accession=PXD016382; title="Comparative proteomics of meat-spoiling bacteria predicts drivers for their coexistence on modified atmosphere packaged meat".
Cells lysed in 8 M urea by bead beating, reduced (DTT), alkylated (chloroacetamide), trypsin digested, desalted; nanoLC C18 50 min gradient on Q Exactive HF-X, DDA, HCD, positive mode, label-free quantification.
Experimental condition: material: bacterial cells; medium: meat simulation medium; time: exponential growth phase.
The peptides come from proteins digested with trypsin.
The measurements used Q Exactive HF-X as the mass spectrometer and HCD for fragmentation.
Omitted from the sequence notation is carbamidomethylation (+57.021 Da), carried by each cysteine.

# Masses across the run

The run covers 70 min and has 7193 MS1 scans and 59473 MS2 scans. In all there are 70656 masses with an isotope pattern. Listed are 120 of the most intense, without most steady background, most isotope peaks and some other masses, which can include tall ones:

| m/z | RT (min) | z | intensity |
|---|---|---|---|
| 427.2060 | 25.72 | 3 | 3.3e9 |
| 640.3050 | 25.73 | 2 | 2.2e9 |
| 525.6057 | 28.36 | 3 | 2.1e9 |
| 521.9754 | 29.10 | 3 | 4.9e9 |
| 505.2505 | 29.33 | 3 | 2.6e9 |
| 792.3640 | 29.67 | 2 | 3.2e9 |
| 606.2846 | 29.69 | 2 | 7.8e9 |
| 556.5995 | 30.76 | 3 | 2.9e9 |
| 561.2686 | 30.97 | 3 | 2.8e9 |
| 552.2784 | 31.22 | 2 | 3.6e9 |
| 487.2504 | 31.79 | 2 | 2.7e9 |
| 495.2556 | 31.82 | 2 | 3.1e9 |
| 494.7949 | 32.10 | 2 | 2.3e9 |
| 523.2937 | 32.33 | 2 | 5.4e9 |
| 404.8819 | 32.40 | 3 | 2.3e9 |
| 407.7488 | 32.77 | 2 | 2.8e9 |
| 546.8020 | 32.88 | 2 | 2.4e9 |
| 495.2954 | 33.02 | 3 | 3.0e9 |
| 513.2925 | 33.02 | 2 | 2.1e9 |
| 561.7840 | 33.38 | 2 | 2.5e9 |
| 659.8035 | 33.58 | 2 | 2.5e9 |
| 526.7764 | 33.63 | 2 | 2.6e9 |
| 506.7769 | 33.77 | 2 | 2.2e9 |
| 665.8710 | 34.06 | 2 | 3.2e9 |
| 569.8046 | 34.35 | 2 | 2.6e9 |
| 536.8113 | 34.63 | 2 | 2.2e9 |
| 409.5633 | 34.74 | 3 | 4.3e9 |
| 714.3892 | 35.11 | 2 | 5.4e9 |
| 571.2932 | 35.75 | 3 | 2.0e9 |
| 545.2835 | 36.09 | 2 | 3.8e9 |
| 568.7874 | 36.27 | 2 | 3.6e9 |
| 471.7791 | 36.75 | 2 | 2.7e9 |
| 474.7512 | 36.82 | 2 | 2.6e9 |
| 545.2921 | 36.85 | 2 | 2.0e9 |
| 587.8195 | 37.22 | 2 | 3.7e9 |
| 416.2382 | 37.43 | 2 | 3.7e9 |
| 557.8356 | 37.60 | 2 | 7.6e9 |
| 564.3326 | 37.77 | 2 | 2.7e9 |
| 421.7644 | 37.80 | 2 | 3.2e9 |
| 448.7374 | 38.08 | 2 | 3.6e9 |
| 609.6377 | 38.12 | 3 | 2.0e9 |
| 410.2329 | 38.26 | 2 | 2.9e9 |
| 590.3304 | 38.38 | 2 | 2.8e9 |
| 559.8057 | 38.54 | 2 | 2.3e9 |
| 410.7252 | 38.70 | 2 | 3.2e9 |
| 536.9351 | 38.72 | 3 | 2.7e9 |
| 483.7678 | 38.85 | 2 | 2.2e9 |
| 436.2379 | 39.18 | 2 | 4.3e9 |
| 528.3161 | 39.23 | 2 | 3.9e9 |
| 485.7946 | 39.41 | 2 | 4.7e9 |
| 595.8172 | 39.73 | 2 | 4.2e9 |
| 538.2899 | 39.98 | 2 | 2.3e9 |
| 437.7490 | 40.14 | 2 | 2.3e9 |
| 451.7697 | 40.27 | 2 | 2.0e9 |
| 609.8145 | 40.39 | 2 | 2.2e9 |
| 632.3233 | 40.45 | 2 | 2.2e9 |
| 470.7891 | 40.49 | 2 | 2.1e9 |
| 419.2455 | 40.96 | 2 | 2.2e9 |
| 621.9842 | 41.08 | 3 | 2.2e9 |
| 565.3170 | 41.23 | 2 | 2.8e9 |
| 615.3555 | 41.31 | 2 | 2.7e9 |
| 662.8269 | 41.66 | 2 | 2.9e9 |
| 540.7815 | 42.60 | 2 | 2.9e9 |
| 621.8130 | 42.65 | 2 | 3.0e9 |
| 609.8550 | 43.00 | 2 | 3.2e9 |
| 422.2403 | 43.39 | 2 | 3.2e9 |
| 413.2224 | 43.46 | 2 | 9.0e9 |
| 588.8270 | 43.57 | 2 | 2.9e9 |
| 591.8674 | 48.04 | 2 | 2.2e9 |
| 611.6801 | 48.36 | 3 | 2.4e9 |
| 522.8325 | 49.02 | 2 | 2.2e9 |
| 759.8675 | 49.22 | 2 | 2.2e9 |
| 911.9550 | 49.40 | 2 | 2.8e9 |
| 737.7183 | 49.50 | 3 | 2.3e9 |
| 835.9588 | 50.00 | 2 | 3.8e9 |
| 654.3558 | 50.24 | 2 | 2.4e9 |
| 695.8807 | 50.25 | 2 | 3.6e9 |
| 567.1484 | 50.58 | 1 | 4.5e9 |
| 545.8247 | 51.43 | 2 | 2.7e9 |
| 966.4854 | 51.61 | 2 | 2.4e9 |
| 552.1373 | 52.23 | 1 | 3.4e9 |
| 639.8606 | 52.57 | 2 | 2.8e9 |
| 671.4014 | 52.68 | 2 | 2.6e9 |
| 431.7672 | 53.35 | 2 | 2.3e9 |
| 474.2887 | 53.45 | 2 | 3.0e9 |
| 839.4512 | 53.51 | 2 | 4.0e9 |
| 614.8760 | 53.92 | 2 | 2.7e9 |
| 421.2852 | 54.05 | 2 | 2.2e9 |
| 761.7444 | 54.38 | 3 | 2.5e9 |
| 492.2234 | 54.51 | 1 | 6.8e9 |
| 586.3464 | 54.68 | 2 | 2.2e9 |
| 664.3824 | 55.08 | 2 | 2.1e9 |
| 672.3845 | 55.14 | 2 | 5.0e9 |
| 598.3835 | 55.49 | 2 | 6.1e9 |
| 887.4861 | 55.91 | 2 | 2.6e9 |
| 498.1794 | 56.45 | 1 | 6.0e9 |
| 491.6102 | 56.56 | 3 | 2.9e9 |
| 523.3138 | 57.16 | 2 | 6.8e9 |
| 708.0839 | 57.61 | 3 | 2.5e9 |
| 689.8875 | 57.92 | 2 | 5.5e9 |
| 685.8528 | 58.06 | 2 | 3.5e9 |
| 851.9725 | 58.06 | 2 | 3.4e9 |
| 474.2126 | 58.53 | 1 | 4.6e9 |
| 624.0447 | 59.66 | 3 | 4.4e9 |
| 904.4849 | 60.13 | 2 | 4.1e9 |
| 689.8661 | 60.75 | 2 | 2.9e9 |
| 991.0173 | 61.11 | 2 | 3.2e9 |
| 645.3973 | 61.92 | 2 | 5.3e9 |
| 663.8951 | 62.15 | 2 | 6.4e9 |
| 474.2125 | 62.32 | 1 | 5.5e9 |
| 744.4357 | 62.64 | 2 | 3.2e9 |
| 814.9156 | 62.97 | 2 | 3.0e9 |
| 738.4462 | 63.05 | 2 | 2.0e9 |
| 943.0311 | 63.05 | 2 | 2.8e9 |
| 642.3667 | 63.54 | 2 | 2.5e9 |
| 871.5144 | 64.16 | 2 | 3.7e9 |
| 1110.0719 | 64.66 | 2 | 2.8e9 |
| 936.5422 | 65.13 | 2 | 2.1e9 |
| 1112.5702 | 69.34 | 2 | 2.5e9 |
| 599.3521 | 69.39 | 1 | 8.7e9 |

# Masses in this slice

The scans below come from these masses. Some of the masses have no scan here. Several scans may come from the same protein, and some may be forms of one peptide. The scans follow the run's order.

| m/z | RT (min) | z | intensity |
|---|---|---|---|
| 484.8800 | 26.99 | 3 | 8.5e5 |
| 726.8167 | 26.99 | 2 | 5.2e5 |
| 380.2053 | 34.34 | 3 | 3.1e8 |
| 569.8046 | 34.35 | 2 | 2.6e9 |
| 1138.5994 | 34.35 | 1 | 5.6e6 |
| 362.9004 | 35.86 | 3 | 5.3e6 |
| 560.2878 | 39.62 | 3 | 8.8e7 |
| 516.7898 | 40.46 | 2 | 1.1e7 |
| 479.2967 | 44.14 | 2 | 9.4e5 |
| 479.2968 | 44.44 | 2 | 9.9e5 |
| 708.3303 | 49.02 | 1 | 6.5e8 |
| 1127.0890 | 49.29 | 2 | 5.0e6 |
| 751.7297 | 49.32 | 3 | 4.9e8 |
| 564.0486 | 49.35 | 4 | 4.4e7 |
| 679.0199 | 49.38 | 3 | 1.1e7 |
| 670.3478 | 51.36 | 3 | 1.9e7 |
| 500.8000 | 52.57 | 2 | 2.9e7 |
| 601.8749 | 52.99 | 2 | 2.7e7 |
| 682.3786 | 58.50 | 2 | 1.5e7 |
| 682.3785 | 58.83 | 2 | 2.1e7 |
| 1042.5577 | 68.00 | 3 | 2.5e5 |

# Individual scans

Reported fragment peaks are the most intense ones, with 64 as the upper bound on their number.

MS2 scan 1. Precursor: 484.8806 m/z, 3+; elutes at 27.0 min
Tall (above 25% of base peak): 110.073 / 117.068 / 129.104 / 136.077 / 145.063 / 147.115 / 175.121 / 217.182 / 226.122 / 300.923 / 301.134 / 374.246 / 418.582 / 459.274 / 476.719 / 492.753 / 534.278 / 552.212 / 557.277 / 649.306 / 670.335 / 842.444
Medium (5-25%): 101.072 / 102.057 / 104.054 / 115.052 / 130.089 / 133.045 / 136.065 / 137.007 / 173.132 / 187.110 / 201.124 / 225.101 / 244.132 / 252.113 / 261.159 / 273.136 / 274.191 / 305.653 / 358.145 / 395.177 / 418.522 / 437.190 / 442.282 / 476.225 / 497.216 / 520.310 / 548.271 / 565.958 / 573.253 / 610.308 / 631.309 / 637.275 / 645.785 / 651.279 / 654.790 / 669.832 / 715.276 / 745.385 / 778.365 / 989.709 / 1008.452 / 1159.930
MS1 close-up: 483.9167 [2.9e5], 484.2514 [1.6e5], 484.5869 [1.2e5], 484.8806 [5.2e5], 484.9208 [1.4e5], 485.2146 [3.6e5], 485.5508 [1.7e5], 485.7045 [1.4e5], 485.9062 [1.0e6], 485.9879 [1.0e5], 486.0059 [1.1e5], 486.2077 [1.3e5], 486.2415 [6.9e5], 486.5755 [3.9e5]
Annotation: y1 +K at 147.115, y2 +N at 261.159, y3 +L at 374.246, y4 +C at 534.278, y5 +D at 649.306, y8 +TEE at 1008.452, y9 2+ +H at 573.253, y10 2+ +Y at 654.790, b2 +GS at 145.063, y1-H2O at 129.104, y1-NH3 at 130.089, y2-NH3 at 244.132, y10-H2O 2+ at 645.785, a2 at 117.068, imm(E) at 102.057, imm(H) at 110.073, imm(C(cam)) at 133.045, imm(Y) at 136.077
Top candidate: GSYHTEEDCLNK, probability 99%

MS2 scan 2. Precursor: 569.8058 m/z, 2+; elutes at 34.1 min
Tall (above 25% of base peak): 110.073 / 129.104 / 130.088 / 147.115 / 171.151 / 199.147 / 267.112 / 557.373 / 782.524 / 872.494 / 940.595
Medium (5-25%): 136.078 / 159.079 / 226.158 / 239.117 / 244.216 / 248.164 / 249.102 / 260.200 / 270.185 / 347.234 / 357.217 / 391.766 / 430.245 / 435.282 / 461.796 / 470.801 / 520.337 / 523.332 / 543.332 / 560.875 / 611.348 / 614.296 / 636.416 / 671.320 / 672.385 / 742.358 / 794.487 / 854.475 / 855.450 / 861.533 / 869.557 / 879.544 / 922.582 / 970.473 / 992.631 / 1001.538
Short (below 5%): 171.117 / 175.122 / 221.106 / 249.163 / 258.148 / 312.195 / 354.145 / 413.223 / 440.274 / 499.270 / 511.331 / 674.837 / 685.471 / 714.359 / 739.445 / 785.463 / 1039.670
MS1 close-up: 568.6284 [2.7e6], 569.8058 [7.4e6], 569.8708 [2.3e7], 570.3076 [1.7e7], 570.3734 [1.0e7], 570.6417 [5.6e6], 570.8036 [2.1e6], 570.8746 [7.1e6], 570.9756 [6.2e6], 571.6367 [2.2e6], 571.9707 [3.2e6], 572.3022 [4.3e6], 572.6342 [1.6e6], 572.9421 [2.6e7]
Annotation: y1 +R at 175.122, y4 +PAS at 430.245, y5 +L at 543.332, y7 +LE at 785.463, y8 +S at 872.494, y9 +E at 1001.538, b2 +HE at 267.112, b3 +S at 354.145, y4-NH3 at 413.223, b2-H2O at 249.102, a2 at 239.117, imm(H) at 110.073
Top candidate: HESLELPASR, probability 99%
Likely co-fragmented peptide: VVASPKPISIK/2 at m/z 569.87, with y1 at 147.115, b2 at 199.147, y2 at 260.200, b3 at 270.185, y3 at 347.234, b4 at 357.217, y5 at 557.373, y6 at 685.471, y7 at 782.524, y8 at 869.557, b9 at 879.544, y9 at 940.595, b10 at 992.631, y10 at 1039.670

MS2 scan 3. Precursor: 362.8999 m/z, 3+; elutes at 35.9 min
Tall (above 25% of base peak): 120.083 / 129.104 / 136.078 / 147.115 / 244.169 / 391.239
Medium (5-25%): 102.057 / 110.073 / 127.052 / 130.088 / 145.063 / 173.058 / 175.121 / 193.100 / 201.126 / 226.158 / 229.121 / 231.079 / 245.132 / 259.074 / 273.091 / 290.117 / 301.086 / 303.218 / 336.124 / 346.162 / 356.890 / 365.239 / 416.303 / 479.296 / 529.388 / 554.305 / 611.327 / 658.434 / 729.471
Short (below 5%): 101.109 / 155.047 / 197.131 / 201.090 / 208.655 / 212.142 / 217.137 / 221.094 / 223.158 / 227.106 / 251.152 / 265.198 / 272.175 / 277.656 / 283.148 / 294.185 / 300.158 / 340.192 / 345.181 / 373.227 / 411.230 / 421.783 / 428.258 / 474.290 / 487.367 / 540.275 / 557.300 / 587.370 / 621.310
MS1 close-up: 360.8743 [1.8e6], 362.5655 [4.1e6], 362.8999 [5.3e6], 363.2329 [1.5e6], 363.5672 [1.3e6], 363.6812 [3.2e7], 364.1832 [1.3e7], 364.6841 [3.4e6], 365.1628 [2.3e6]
Annotation: y1 +R at 175.121, y2 +K at 303.218, y3 +L at 416.303, y3 2+ at 208.655, y4 +I at 529.388, y4 2+ at 265.198, y5 +E at 658.434, y6 +A at 729.471, y6 2+ at 365.239, y7 2+ +I at 421.783, y8 2+ +D at 479.296, b4 at 428.258, b5 +E at 557.300, b2-NH3 at 227.106, b3-NH3 at 340.192, b4-NH3 at 411.230, b5-NH3 at 540.275, a1 at 101.109, precursor-NH3 3+ at 356.890, imm(E) at 102.057
Top candidate: KDIAEILKR at M+1, probability 99%

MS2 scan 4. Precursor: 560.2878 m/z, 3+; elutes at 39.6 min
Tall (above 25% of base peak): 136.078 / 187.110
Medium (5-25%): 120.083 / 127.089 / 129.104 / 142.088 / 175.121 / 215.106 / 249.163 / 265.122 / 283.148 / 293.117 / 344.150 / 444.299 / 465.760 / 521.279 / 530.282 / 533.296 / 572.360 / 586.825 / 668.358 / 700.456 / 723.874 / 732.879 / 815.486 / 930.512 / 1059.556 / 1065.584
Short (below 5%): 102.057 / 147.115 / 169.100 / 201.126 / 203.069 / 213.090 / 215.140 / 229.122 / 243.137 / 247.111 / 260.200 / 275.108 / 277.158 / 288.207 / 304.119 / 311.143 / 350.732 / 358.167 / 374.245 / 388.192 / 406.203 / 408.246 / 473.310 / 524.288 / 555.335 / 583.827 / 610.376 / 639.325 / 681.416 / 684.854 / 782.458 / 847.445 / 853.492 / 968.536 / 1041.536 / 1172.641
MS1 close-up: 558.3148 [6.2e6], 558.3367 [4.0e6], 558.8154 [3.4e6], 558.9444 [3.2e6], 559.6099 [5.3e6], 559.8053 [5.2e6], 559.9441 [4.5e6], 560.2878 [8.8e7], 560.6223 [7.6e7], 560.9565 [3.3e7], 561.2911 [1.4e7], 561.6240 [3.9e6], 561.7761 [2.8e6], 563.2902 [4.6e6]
Annotation: y1 +R at 175.121, y2 +I at 288.207, y4 +GV at 444.299, y5 +Q at 572.360, y6 +K at 700.456, y6 2+ at 350.732, y7 +D at 815.486, y7 2+ at 408.246, y8 +D at 930.512, y8 2+ at 465.760, y9 +E at 1059.556, y9 2+ at 530.282, y10 +I at 1172.641, y10 2+ at 586.825, y11 2+ +Y at 668.358, y12 2+ +E at 732.879, b2 +DV at 215.106, b3 +E at 344.150, y5-NH3 at 555.335, y9-H2O 2+ at 521.279, y12-H2O 2+ at 723.874, a2 at 187.110, VE-CO internal at 201.126, IE-CO internal at 215.140, VE internal at 229.122, IE internal at 243.137, YI-CO internal at 249.163, EY-CO internal at 265.122, EY-H2O internal at 275.108, YI internal at 277.158, EY internal at 293.117, IED internal at 358.167, EYI-H2O internal at 388.192, EYI internal at 406.203, imm(E) at 102.057, imm(Y) at 136.078
Top candidate: DVEYIEDDKQGVIR, probability 99%
Likely co-fragmented peptide: YFSDTPDATAHVNLK/3 at m/z 560.28, with y1 at 147.115, y2 at 260.200, b2 at 311.143, y3 at 374.245, y5 at 610.376, y6 at 681.416, y7 at 782.458, y10 at 1065.584

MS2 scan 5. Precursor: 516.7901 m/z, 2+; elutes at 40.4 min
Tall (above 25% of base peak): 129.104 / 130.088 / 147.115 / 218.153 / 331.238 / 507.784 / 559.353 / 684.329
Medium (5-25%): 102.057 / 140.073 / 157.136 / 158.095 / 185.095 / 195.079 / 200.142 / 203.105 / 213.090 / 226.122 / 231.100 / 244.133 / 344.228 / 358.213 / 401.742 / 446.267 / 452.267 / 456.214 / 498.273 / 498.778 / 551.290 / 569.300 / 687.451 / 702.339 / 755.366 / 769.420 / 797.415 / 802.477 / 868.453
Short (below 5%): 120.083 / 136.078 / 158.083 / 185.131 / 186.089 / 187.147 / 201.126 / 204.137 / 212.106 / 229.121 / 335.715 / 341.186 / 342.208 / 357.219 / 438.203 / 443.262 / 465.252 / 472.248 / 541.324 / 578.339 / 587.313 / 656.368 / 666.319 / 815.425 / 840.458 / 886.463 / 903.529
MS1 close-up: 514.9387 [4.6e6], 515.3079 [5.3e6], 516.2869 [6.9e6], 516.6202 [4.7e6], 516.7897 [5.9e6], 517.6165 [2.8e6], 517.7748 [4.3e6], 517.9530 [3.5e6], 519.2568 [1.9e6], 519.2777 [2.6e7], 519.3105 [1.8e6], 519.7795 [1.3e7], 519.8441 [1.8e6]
Annotation: y1 +K at 147.115, y2 +A at 218.153, y3 +L at 331.238, y5 +VE at 559.353, b6 at 702.339, b7 +L at 815.425, b8 +A at 886.463, y1-H2O at 129.104, y1-NH3 at 130.088, y2-H2O at 200.142, y2-NH3 at 201.126, b4-H2O at 456.214, b6-H2O at 684.329, b7-H2O at 797.415, b8-H2O at 868.453, precursor-H2O 2+ at 507.784, LA-CO internal at 157.136, LA internal at 185.131, VE internal at 229.121, VEL internal at 342.208, imm(E) at 102.057
Top candidate: DEKTVELAK, probability 45%; or EDKTVELAK, probability 20%; or another sequence or form, probability 35%
Two adjacent residues could be the other way round.

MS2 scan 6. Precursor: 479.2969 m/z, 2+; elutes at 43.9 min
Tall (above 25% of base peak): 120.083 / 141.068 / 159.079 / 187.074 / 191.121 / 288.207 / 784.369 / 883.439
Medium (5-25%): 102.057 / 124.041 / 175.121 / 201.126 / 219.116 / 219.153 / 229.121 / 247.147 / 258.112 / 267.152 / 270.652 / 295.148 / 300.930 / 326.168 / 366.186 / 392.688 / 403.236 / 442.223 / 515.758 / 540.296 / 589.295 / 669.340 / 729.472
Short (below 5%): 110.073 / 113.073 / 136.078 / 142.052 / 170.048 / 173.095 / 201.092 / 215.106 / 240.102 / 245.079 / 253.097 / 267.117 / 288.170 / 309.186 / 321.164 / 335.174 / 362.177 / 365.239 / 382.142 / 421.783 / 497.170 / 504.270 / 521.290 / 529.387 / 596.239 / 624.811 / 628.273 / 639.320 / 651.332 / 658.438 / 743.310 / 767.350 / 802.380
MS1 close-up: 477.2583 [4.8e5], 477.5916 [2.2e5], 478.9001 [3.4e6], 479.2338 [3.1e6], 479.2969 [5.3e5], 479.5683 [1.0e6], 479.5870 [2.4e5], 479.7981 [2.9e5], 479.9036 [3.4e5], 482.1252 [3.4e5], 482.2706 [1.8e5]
Annotation: y1 +R at 175.121, y4 +ILK at 529.387, y5 +E at 658.438, y6 +A at 729.472, y6 2+ at 365.239, y7 2+ +I at 421.783, b2 +DI at 229.121, a2 at 201.126, imm(E) at 102.057
Top candidate: DIAEILKR, probability 90%
Likely co-fragmented peptide: GEAFFVDEHDLR/3 at m/z 478.90, with b2 at 187.074, b3 at 258.112, y2 at 288.207, y3 at 403.236, y4 at 540.296, y5 at 669.340, y6 at 784.369, y7 at 883.439

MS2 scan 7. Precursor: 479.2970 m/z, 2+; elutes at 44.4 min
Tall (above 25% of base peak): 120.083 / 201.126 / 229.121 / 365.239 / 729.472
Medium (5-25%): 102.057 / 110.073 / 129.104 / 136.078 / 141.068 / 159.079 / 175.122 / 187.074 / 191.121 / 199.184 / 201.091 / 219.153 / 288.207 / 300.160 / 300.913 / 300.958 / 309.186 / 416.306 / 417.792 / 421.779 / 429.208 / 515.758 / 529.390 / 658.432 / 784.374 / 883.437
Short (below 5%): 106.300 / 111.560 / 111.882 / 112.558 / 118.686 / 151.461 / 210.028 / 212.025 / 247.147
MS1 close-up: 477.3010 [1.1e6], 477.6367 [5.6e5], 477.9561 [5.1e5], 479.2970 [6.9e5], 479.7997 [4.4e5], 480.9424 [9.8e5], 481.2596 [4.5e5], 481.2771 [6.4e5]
Same precursor as scan 6 and at about the same time. Recurring here: scan 6's b2, y1, y4, y5, y6, y6 2+ and y7 2+.
Annotation: y1 +R at 175.122, y3 +LK at 416.306, y4 +I at 529.390, y5 +E at 658.432, y6 +A at 729.472, y6 2+ at 365.239, y7 2+ +I at 421.779, b2 +DI at 229.121, b3 +A at 300.160, b4 +E at 429.208, a2 at 201.126, AE internal at 201.091, imm(E) at 102.057
Top candidate: DIAEILKR, probability 98%

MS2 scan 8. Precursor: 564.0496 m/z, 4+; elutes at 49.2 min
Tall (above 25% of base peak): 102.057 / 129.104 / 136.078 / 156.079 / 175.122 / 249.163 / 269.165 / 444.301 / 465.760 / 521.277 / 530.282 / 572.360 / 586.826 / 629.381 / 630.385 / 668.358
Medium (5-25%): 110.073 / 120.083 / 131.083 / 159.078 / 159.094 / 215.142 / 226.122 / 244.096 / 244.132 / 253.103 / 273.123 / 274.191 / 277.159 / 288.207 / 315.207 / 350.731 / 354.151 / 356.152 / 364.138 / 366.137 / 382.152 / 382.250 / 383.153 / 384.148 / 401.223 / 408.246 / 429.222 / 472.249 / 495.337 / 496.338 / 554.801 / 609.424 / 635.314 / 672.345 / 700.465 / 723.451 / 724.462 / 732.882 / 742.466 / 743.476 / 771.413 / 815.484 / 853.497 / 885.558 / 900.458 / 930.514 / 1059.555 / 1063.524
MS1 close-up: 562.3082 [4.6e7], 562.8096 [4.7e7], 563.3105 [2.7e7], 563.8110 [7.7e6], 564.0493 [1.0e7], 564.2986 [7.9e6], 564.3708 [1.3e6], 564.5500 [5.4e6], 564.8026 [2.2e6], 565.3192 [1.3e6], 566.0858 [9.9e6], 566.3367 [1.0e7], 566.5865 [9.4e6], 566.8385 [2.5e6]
Relative to scan 4, the neutral mass is about 574.33 Da heavier. The peaks in common include that scan's y7 2+, y8, y8 2+, y9, y9 2+, y10 2+, y11 2+ and y12 2+.
Annotation: y1 +R at 175.122, y2 +I at 288.207, y4 +GV at 444.301, y5 +Q at 572.360, y6 2+ +K at 350.731, y7 +D at 815.484, y7 2+ at 408.246, y8 +D at 930.514, y8 2+ at 465.760, y9 +E at 1059.555, y9 2+ at 530.282, y10 2+ +I at 586.826, y11 2+ +Y at 668.358, y12 2+ +E at 732.882, y9-H2O 2+ at 521.277, b4-H2O at 429.222, b6-H2O at 672.345, b7-H2O at 771.413, b8-H2O at 900.458, b9-H2O at 1063.524, a1 at 102.057, a2 at 159.078, KD internal at 244.132, YI-CO internal at 249.163, YI internal at 277.159, KDVE internal at 472.249, imm(F) at 120.083, imm(Y) at 136.078
Top candidate: EGFIKDVEYIEDDKQGVIR, probability 99%

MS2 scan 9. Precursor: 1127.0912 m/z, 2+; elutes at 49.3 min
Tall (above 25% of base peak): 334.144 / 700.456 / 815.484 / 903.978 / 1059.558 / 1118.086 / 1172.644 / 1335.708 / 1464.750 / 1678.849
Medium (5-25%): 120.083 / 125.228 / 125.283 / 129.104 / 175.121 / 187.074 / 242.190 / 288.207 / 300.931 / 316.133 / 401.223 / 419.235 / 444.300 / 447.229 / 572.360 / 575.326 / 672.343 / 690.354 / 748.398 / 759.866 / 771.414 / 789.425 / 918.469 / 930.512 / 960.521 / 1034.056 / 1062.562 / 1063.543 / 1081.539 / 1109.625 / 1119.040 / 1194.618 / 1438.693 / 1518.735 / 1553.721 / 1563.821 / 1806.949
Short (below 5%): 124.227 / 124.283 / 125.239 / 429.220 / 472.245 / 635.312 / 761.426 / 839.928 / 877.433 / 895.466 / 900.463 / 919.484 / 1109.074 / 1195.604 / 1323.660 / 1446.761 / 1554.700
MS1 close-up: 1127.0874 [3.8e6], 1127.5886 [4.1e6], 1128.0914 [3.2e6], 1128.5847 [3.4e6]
Same neutral mass as scan 8, at another charge and at about the same time. Recurring here: that scan's y1, y2, y4, y5, y7, y8 and y9.
Annotation: y1 +R at 175.121, y2 +I at 288.207, y4 +GV at 444.300, y5 +Q at 572.360, y6 +K at 700.456, y7 +D at 815.484, y8 +D at 930.512, y9 +E at 1059.558, y10 +I at 1172.644, y11 +Y at 1335.708, y12 +E at 1464.750, y13 +V at 1563.821, y14 +D at 1678.849, y14 2+ at 839.928, y15 +K at 1806.949, y15 2+ at 903.978, y16 2+ +I at 960.521, y17 2+ +F at 1034.056, y18 2+ +G at 1062.562, b2 +EG at 187.074, b3 +F at 334.144, b4 +I at 447.229, b5 +K at 575.326, b6 +D at 690.354, b7 +V at 789.425, b8 +E at 918.469, b9 +Y at 1081.539, b10 +I at 1194.618, b11 +E at 1323.660, b12 +D at 1438.693, b13 +D at 1553.721, y15-NH3 2+ at 895.466, b3-H2O at 316.133, b4-H2O at 429.220, b6-H2O at 672.343, b7-H2O at 771.414, b8-H2O at 900.463, a4 at 419.235, a7 at 761.426, precursor-H2O 2+ at 1118.086, IK internal at 242.190, KDVE internal at 472.245, imm(F) at 120.083
Top candidate: EGFIKDVEYIEDDKQGVIR, probability 99%

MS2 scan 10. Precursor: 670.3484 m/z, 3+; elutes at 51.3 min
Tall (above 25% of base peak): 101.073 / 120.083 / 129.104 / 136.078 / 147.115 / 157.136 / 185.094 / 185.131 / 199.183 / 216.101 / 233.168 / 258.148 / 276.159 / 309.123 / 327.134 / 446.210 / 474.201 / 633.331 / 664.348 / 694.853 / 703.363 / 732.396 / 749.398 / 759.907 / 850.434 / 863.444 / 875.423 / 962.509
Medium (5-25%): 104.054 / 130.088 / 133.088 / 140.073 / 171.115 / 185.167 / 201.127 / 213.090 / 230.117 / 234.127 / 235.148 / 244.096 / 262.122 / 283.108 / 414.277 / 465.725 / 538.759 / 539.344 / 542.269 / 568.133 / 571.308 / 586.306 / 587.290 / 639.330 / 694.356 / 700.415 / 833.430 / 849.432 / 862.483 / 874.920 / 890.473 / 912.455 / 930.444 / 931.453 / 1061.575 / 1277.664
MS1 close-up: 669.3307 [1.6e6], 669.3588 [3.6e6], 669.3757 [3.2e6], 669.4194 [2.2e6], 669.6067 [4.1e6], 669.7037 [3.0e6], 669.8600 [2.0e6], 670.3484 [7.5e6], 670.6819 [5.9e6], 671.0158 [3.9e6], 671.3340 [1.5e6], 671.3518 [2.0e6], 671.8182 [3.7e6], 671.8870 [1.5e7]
Annotation: y1 +K at 147.115, y2 +E at 276.159, y5 +NKD at 633.331, y6 +V at 732.396, y7 +M at 863.444, y8 +V at 962.509, y9 +V at 1061.575, y11 +DT at 1277.664, y11 2+ at 639.330, y12 2+ +Q at 703.363, y13 2+ +I at 759.907, y14 2+ +F at 833.430, y15 2+ +N at 890.473, b2 +QT at 230.117, y1-H2O at 129.104, y1-NH3 at 130.088, y2-H2O at 258.148, y12-H2O 2+ at 694.356, y12-NH3 2+ at 694.853, b2-NH3 at 213.090, b3-NH3 at 327.134, b4-NH3 at 474.201, b5-H2O at 586.306, b5-NH3 at 587.290, b8-H2O at 930.444, a1 at 101.073, precursor-H2O 3+ at 664.348, TV internal at 201.127, TN internal at 216.101, NF-CO internal at 234.127, QD internal at 244.096, NF internal at 262.122, imm(M) at 104.054, imm(F) at 120.083, b8-H2O 13C at 931.453
Top candidate: QTNFIQDTVVMVNKDEK, probability 99%

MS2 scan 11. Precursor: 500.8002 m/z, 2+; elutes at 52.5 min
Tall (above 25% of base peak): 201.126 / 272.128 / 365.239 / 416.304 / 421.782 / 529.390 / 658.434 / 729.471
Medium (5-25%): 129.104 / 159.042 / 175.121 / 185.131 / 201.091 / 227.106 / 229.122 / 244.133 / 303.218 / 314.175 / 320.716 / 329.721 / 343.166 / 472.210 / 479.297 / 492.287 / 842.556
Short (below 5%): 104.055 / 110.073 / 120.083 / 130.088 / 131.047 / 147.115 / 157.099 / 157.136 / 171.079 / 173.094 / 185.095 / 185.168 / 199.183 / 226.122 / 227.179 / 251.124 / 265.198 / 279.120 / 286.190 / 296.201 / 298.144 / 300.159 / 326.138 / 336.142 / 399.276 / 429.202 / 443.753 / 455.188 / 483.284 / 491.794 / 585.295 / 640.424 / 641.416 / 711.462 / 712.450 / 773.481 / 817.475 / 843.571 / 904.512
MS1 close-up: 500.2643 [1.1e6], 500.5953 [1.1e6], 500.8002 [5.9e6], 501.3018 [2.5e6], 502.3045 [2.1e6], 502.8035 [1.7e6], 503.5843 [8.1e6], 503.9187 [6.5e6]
Against scan 7, the neutral mass is about 43.01 Da heavier. Shared peaks include scan 7's y1, y3, y4, y5, y6, y6 2+ and y7 2+. Moved by the same mass: that scan's b2 to 272.128, b3 to 343.166, b4 to 472.210.
Annotation: y1 +R at 175.121, y2 +K at 303.218, y3 +L at 416.304, y4 +I at 529.390, y4 2+ at 265.198, y5 +E at 658.434, y5 2+ at 329.721, y6 +A at 729.471, y6 2+ at 365.239, y7 +I at 842.556, y7 2+ at 421.782, b1 +(+43.01)-D at 159.042, b2 +I at 272.128, b3 +A at 343.166, b4 +E at 472.210, b5 +I at 585.295, y2-NH3 at 286.190, y3-NH3 at 399.276, y5-H2O at 640.424, y5-H2O 2+ at 320.716, y6-H2O at 711.462, y6-NH3 at 712.450, a1 at 131.047, a2 at 244.133, precursor-H2O 2+ at 491.794, precursor-NH3 2+ at 492.287, IA-CO internal at 157.136, AE-CO internal at 173.094, IA internal at 185.131, IL-CO internal at 199.183, AE internal at 201.091, IL internal at 227.179, IAE internal at 314.175
Top candidate: (+43.01)-DIAEILKR, probability 85%; or another sequence or form, probability 15%

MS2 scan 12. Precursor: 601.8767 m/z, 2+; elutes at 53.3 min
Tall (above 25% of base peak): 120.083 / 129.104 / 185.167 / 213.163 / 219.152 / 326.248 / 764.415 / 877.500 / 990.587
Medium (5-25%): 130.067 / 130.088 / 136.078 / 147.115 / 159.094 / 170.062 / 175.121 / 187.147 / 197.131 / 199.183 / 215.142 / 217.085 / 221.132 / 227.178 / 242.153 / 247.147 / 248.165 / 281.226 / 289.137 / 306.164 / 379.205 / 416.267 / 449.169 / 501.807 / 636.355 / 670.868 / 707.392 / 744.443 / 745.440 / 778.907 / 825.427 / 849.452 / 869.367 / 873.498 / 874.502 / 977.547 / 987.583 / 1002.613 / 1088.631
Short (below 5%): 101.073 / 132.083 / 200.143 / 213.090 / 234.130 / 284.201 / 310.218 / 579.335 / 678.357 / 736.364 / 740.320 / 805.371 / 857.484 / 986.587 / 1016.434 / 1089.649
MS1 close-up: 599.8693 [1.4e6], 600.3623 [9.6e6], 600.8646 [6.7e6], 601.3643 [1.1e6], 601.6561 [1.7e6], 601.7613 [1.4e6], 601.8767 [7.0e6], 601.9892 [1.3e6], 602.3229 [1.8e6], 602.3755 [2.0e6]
Annotation: y1 +R at 175.121, y4 +AGL at 416.267, y5 +Y at 579.335, y6 +G at 636.355, y7 +A at 707.392, y8 +G at 764.415, y9 +L at 877.500, y10 +I at 990.587, y11 +V at 1089.649, b2 +IV at 213.163, b3 +I at 326.248, a2 at 185.167, IL-CO internal at 199.183, IL internal at 227.178, LGA internal at 242.153, ILG internal at 284.201, imm(Y) at 136.078
Top candidate: IVILGAGYAGLR, probability 99%
Likely co-fragmented peptide: FVTDYSIKIEEVMTK/3 at m/z 601.66, with y1 at 147.115, b2 at 247.147, y2 at 248.165, y3 at 379.205, y6 at 736.364, y7 at 849.452, y8 at 977.547

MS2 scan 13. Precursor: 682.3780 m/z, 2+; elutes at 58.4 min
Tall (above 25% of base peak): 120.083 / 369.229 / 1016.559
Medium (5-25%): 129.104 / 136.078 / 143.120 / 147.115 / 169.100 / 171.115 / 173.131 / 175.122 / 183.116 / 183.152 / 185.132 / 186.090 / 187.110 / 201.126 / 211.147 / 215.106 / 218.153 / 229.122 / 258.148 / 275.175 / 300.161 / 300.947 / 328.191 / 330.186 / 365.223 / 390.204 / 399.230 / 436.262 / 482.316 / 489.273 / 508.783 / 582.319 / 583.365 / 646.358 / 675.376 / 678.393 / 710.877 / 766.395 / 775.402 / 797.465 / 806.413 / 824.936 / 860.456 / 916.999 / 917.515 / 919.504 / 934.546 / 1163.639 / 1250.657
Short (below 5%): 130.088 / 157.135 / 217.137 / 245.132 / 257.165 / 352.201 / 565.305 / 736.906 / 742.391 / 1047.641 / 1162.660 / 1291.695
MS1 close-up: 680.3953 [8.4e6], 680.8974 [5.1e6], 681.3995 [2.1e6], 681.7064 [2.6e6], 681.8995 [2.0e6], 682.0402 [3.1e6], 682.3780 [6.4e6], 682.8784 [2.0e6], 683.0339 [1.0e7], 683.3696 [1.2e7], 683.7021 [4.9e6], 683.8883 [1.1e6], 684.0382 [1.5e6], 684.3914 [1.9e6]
Annotation: y1 +K at 147.115, y2 +Q at 275.175, y3 +D at 390.204, y4 +V at 489.273, y6 +SV at 675.376, y7 +M at 806.413, y8 +I at 919.504, y9 +P at 1016.559, y9 2+ at 508.783, y10 2+ +F at 582.319, y11 +S at 1250.657, b2 +IS at 201.126, y1-H2O at 129.104, y1-NH3 at 130.088, y2-H2O at 257.165, y2-NH3 at 258.148, b2-H2O at 183.116, b3-H2O at 330.186, a2 at 173.131, SV-H2O internal at 169.100, PI-CO internal at 183.152, SV internal at 187.110, PI internal at 211.147, FP-CO internal at 217.137, FP internal at 245.132, imm(F) at 120.083
Top candidate: ISFPIMSVVDQK, probability 99%
Likely co-fragmented peptide: VDLAVEEEDIQKLEAFAK/3 at m/z 683.03, with b2 at 215.106, y2 at 218.153, b3 at 328.191, y3 at 365.223, b4 at 399.230, y4 at 436.262, y5 at 565.305, y6 at 678.393, y8 at 934.546, y9 at 1047.641, y10 at 1162.660

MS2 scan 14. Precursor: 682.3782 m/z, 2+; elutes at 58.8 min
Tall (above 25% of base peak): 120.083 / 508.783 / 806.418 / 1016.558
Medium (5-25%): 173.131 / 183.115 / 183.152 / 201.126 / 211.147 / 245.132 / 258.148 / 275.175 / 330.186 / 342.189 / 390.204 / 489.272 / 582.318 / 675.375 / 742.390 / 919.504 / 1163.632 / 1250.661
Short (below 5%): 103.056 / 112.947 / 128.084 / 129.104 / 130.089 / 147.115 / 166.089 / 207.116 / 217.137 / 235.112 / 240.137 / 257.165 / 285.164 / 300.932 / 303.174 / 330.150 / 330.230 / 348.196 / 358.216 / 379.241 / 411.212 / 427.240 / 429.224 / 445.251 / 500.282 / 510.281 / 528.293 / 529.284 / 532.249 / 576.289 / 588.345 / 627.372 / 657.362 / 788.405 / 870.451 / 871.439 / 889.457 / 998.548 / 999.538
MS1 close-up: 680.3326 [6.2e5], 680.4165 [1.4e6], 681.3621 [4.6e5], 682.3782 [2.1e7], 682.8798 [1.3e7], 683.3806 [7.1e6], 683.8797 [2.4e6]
The same precursor as scan 13 and at about the same time. Shared peaks include that scan's y4, y6, y7, y8, y9, y9 2+, y10 2+ and y11.
Annotation: y1 +K at 147.115, y2 +Q at 275.175, y3 +D at 390.204, y4 +V at 489.272, y5 +V at 588.345, y6 +S at 675.375, y7 +M at 806.418, y8 +I at 919.504, y9 +P at 1016.558, y9 2+ at 508.783, y10 +F at 1163.632, y10 2+ at 582.318, y11 +S at 1250.661, b2 +IS at 201.126, b3 +F at 348.196, b4 +P at 445.251, y1-H2O at 129.104, y1-NH3 at 130.089, y2-H2O at 257.165, y2-NH3 at 258.148, y6-H2O at 657.362, y7-H2O at 788.405, y9-H2O at 998.548, y9-NH3 at 999.538, b2-H2O at 183.115, b3-H2O at 330.186, b4-H2O at 427.240, a2 at 173.131, PI-CO internal at 183.152, SF-CO internal at 207.116, PI internal at 211.147, FP-CO internal at 217.137, SF internal at 235.112, FP internal at 245.132, PIM internal at 342.189, FPI internal at 358.216, PIMS internal at 429.224, PIMSV internal at 528.293, imm(F) at 120.083
Top candidate: ISFPIMSVVDQK, probability 99%

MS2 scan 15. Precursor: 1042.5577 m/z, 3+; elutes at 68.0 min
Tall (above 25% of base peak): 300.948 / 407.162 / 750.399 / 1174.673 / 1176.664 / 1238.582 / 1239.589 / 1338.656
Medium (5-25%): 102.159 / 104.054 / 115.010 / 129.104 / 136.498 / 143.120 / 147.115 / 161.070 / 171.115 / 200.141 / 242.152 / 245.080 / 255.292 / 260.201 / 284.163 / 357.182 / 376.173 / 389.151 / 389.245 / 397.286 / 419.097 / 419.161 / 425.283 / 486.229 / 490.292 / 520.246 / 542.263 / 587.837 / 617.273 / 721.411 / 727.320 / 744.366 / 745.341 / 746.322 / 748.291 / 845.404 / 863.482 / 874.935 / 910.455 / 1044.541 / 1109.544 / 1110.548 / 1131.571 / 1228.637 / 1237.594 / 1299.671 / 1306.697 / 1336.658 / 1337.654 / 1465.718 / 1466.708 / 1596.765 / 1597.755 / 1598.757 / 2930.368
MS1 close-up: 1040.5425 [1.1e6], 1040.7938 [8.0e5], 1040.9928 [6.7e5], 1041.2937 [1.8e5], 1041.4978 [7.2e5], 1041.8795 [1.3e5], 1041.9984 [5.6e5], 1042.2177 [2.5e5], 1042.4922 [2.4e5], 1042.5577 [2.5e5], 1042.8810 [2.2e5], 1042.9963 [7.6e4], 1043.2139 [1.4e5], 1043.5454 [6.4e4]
Annotation: y1 +K at 147.115, y6 at 750.399, y7 +L at 863.482, y10 +PTL at 1174.673, y10 2+ at 587.837, b3 +EYN at 407.162, b4 +L at 520.246, b9 at 1044.541, b10 +S at 1131.571, y1-H2O at 129.104, b3-H2O at 389.151, b13-H2O 2+ at 744.366, PMF internal at 376.173, PTLL internal at 425.283, imm(M) at 104.054
Top candidate: EYNLPADKISITCIEAMPTLLPMFVEK at M+2, probability 90%

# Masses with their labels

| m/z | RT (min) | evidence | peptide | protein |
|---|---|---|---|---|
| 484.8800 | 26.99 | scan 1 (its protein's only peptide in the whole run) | GSYHTEEDCLNK | GyrI-like small molecule binding domain-containing protein (A0A5F0MRP8) (rests on one peptide) |
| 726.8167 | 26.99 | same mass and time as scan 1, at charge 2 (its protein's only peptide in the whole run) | GSYHTEEDCLNK | GyrI-like small molecule binding domain-containing protein (A0A5F0MRP8) (rests on one peptide) |
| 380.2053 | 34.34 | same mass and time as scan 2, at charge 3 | HESLELPASR | rpsH |
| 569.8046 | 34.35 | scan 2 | HESLELPASR | rpsH |
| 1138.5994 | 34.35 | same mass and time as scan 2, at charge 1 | HESLELPASR | rpsH |
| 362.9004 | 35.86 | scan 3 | KDIAEILKR at M+1 | rpsH |
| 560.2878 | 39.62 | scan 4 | DVEYIEDDKQGVIR | rpsH |
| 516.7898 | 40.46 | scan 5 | DEKTVELAK (only a guess) | NAD(P)/FAD-dependent oxidoreductase (A0AAW8R6H7), if the peptide is right |
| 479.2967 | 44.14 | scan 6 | DIAEILKR | rpsH |
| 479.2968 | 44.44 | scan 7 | DIAEILKR | rpsH |
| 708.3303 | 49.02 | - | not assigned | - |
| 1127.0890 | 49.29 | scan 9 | EGFIKDVEYIEDDKQGVIR | rpsH |
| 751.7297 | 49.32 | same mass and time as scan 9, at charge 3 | EGFIKDVEYIEDDKQGVIR | rpsH |
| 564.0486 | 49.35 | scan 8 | EGFIKDVEYIEDDKQGVIR | rpsH |
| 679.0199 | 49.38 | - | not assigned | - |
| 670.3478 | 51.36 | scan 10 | QTNFIQDTVVMVNKDEK | NAD(P)/FAD-dependent oxidoreductase (A0AAW8R6H7) |
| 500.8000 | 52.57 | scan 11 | (+43.01)-DIAEILKR | rpsH |
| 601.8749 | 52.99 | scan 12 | IVILGAGYAGLR | NAD(P)/FAD-dependent oxidoreductase (A0AAW8R6H7) |
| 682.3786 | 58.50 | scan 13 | ISFPIMSVVDQK | NAD(P)/FAD-dependent oxidoreductase (A0AAW8R6H7) |
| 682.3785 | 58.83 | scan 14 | ISFPIMSVVDQK | NAD(P)/FAD-dependent oxidoreductase (A0AAW8R6H7) |
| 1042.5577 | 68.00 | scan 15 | EYNLPADKISITCIEAMPTLLPMFVEK at M+2 | NAD(P)/FAD-dependent oxidoreductase (A0AAW8R6H7) |

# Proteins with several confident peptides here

- Scans 2, 3, 4, 6, 7, 8, 9 and 11: 5 peptides of Small ribosomal subunit protein uS8 (rpsH, A0A2R7ZUB7). These scans cover residues 22-31 and 34-61 of its 132 residues.
- Scans 10, 12, 13, 14 and 15: 4 peptides of NAD(P)/FAD-dependent oxidoreductase (MX635_02985, A0AAW8R6H7). These scans cover residues 6-17, 59-87 and 182-208 of its 401 residues. Scan 5 may belong here too.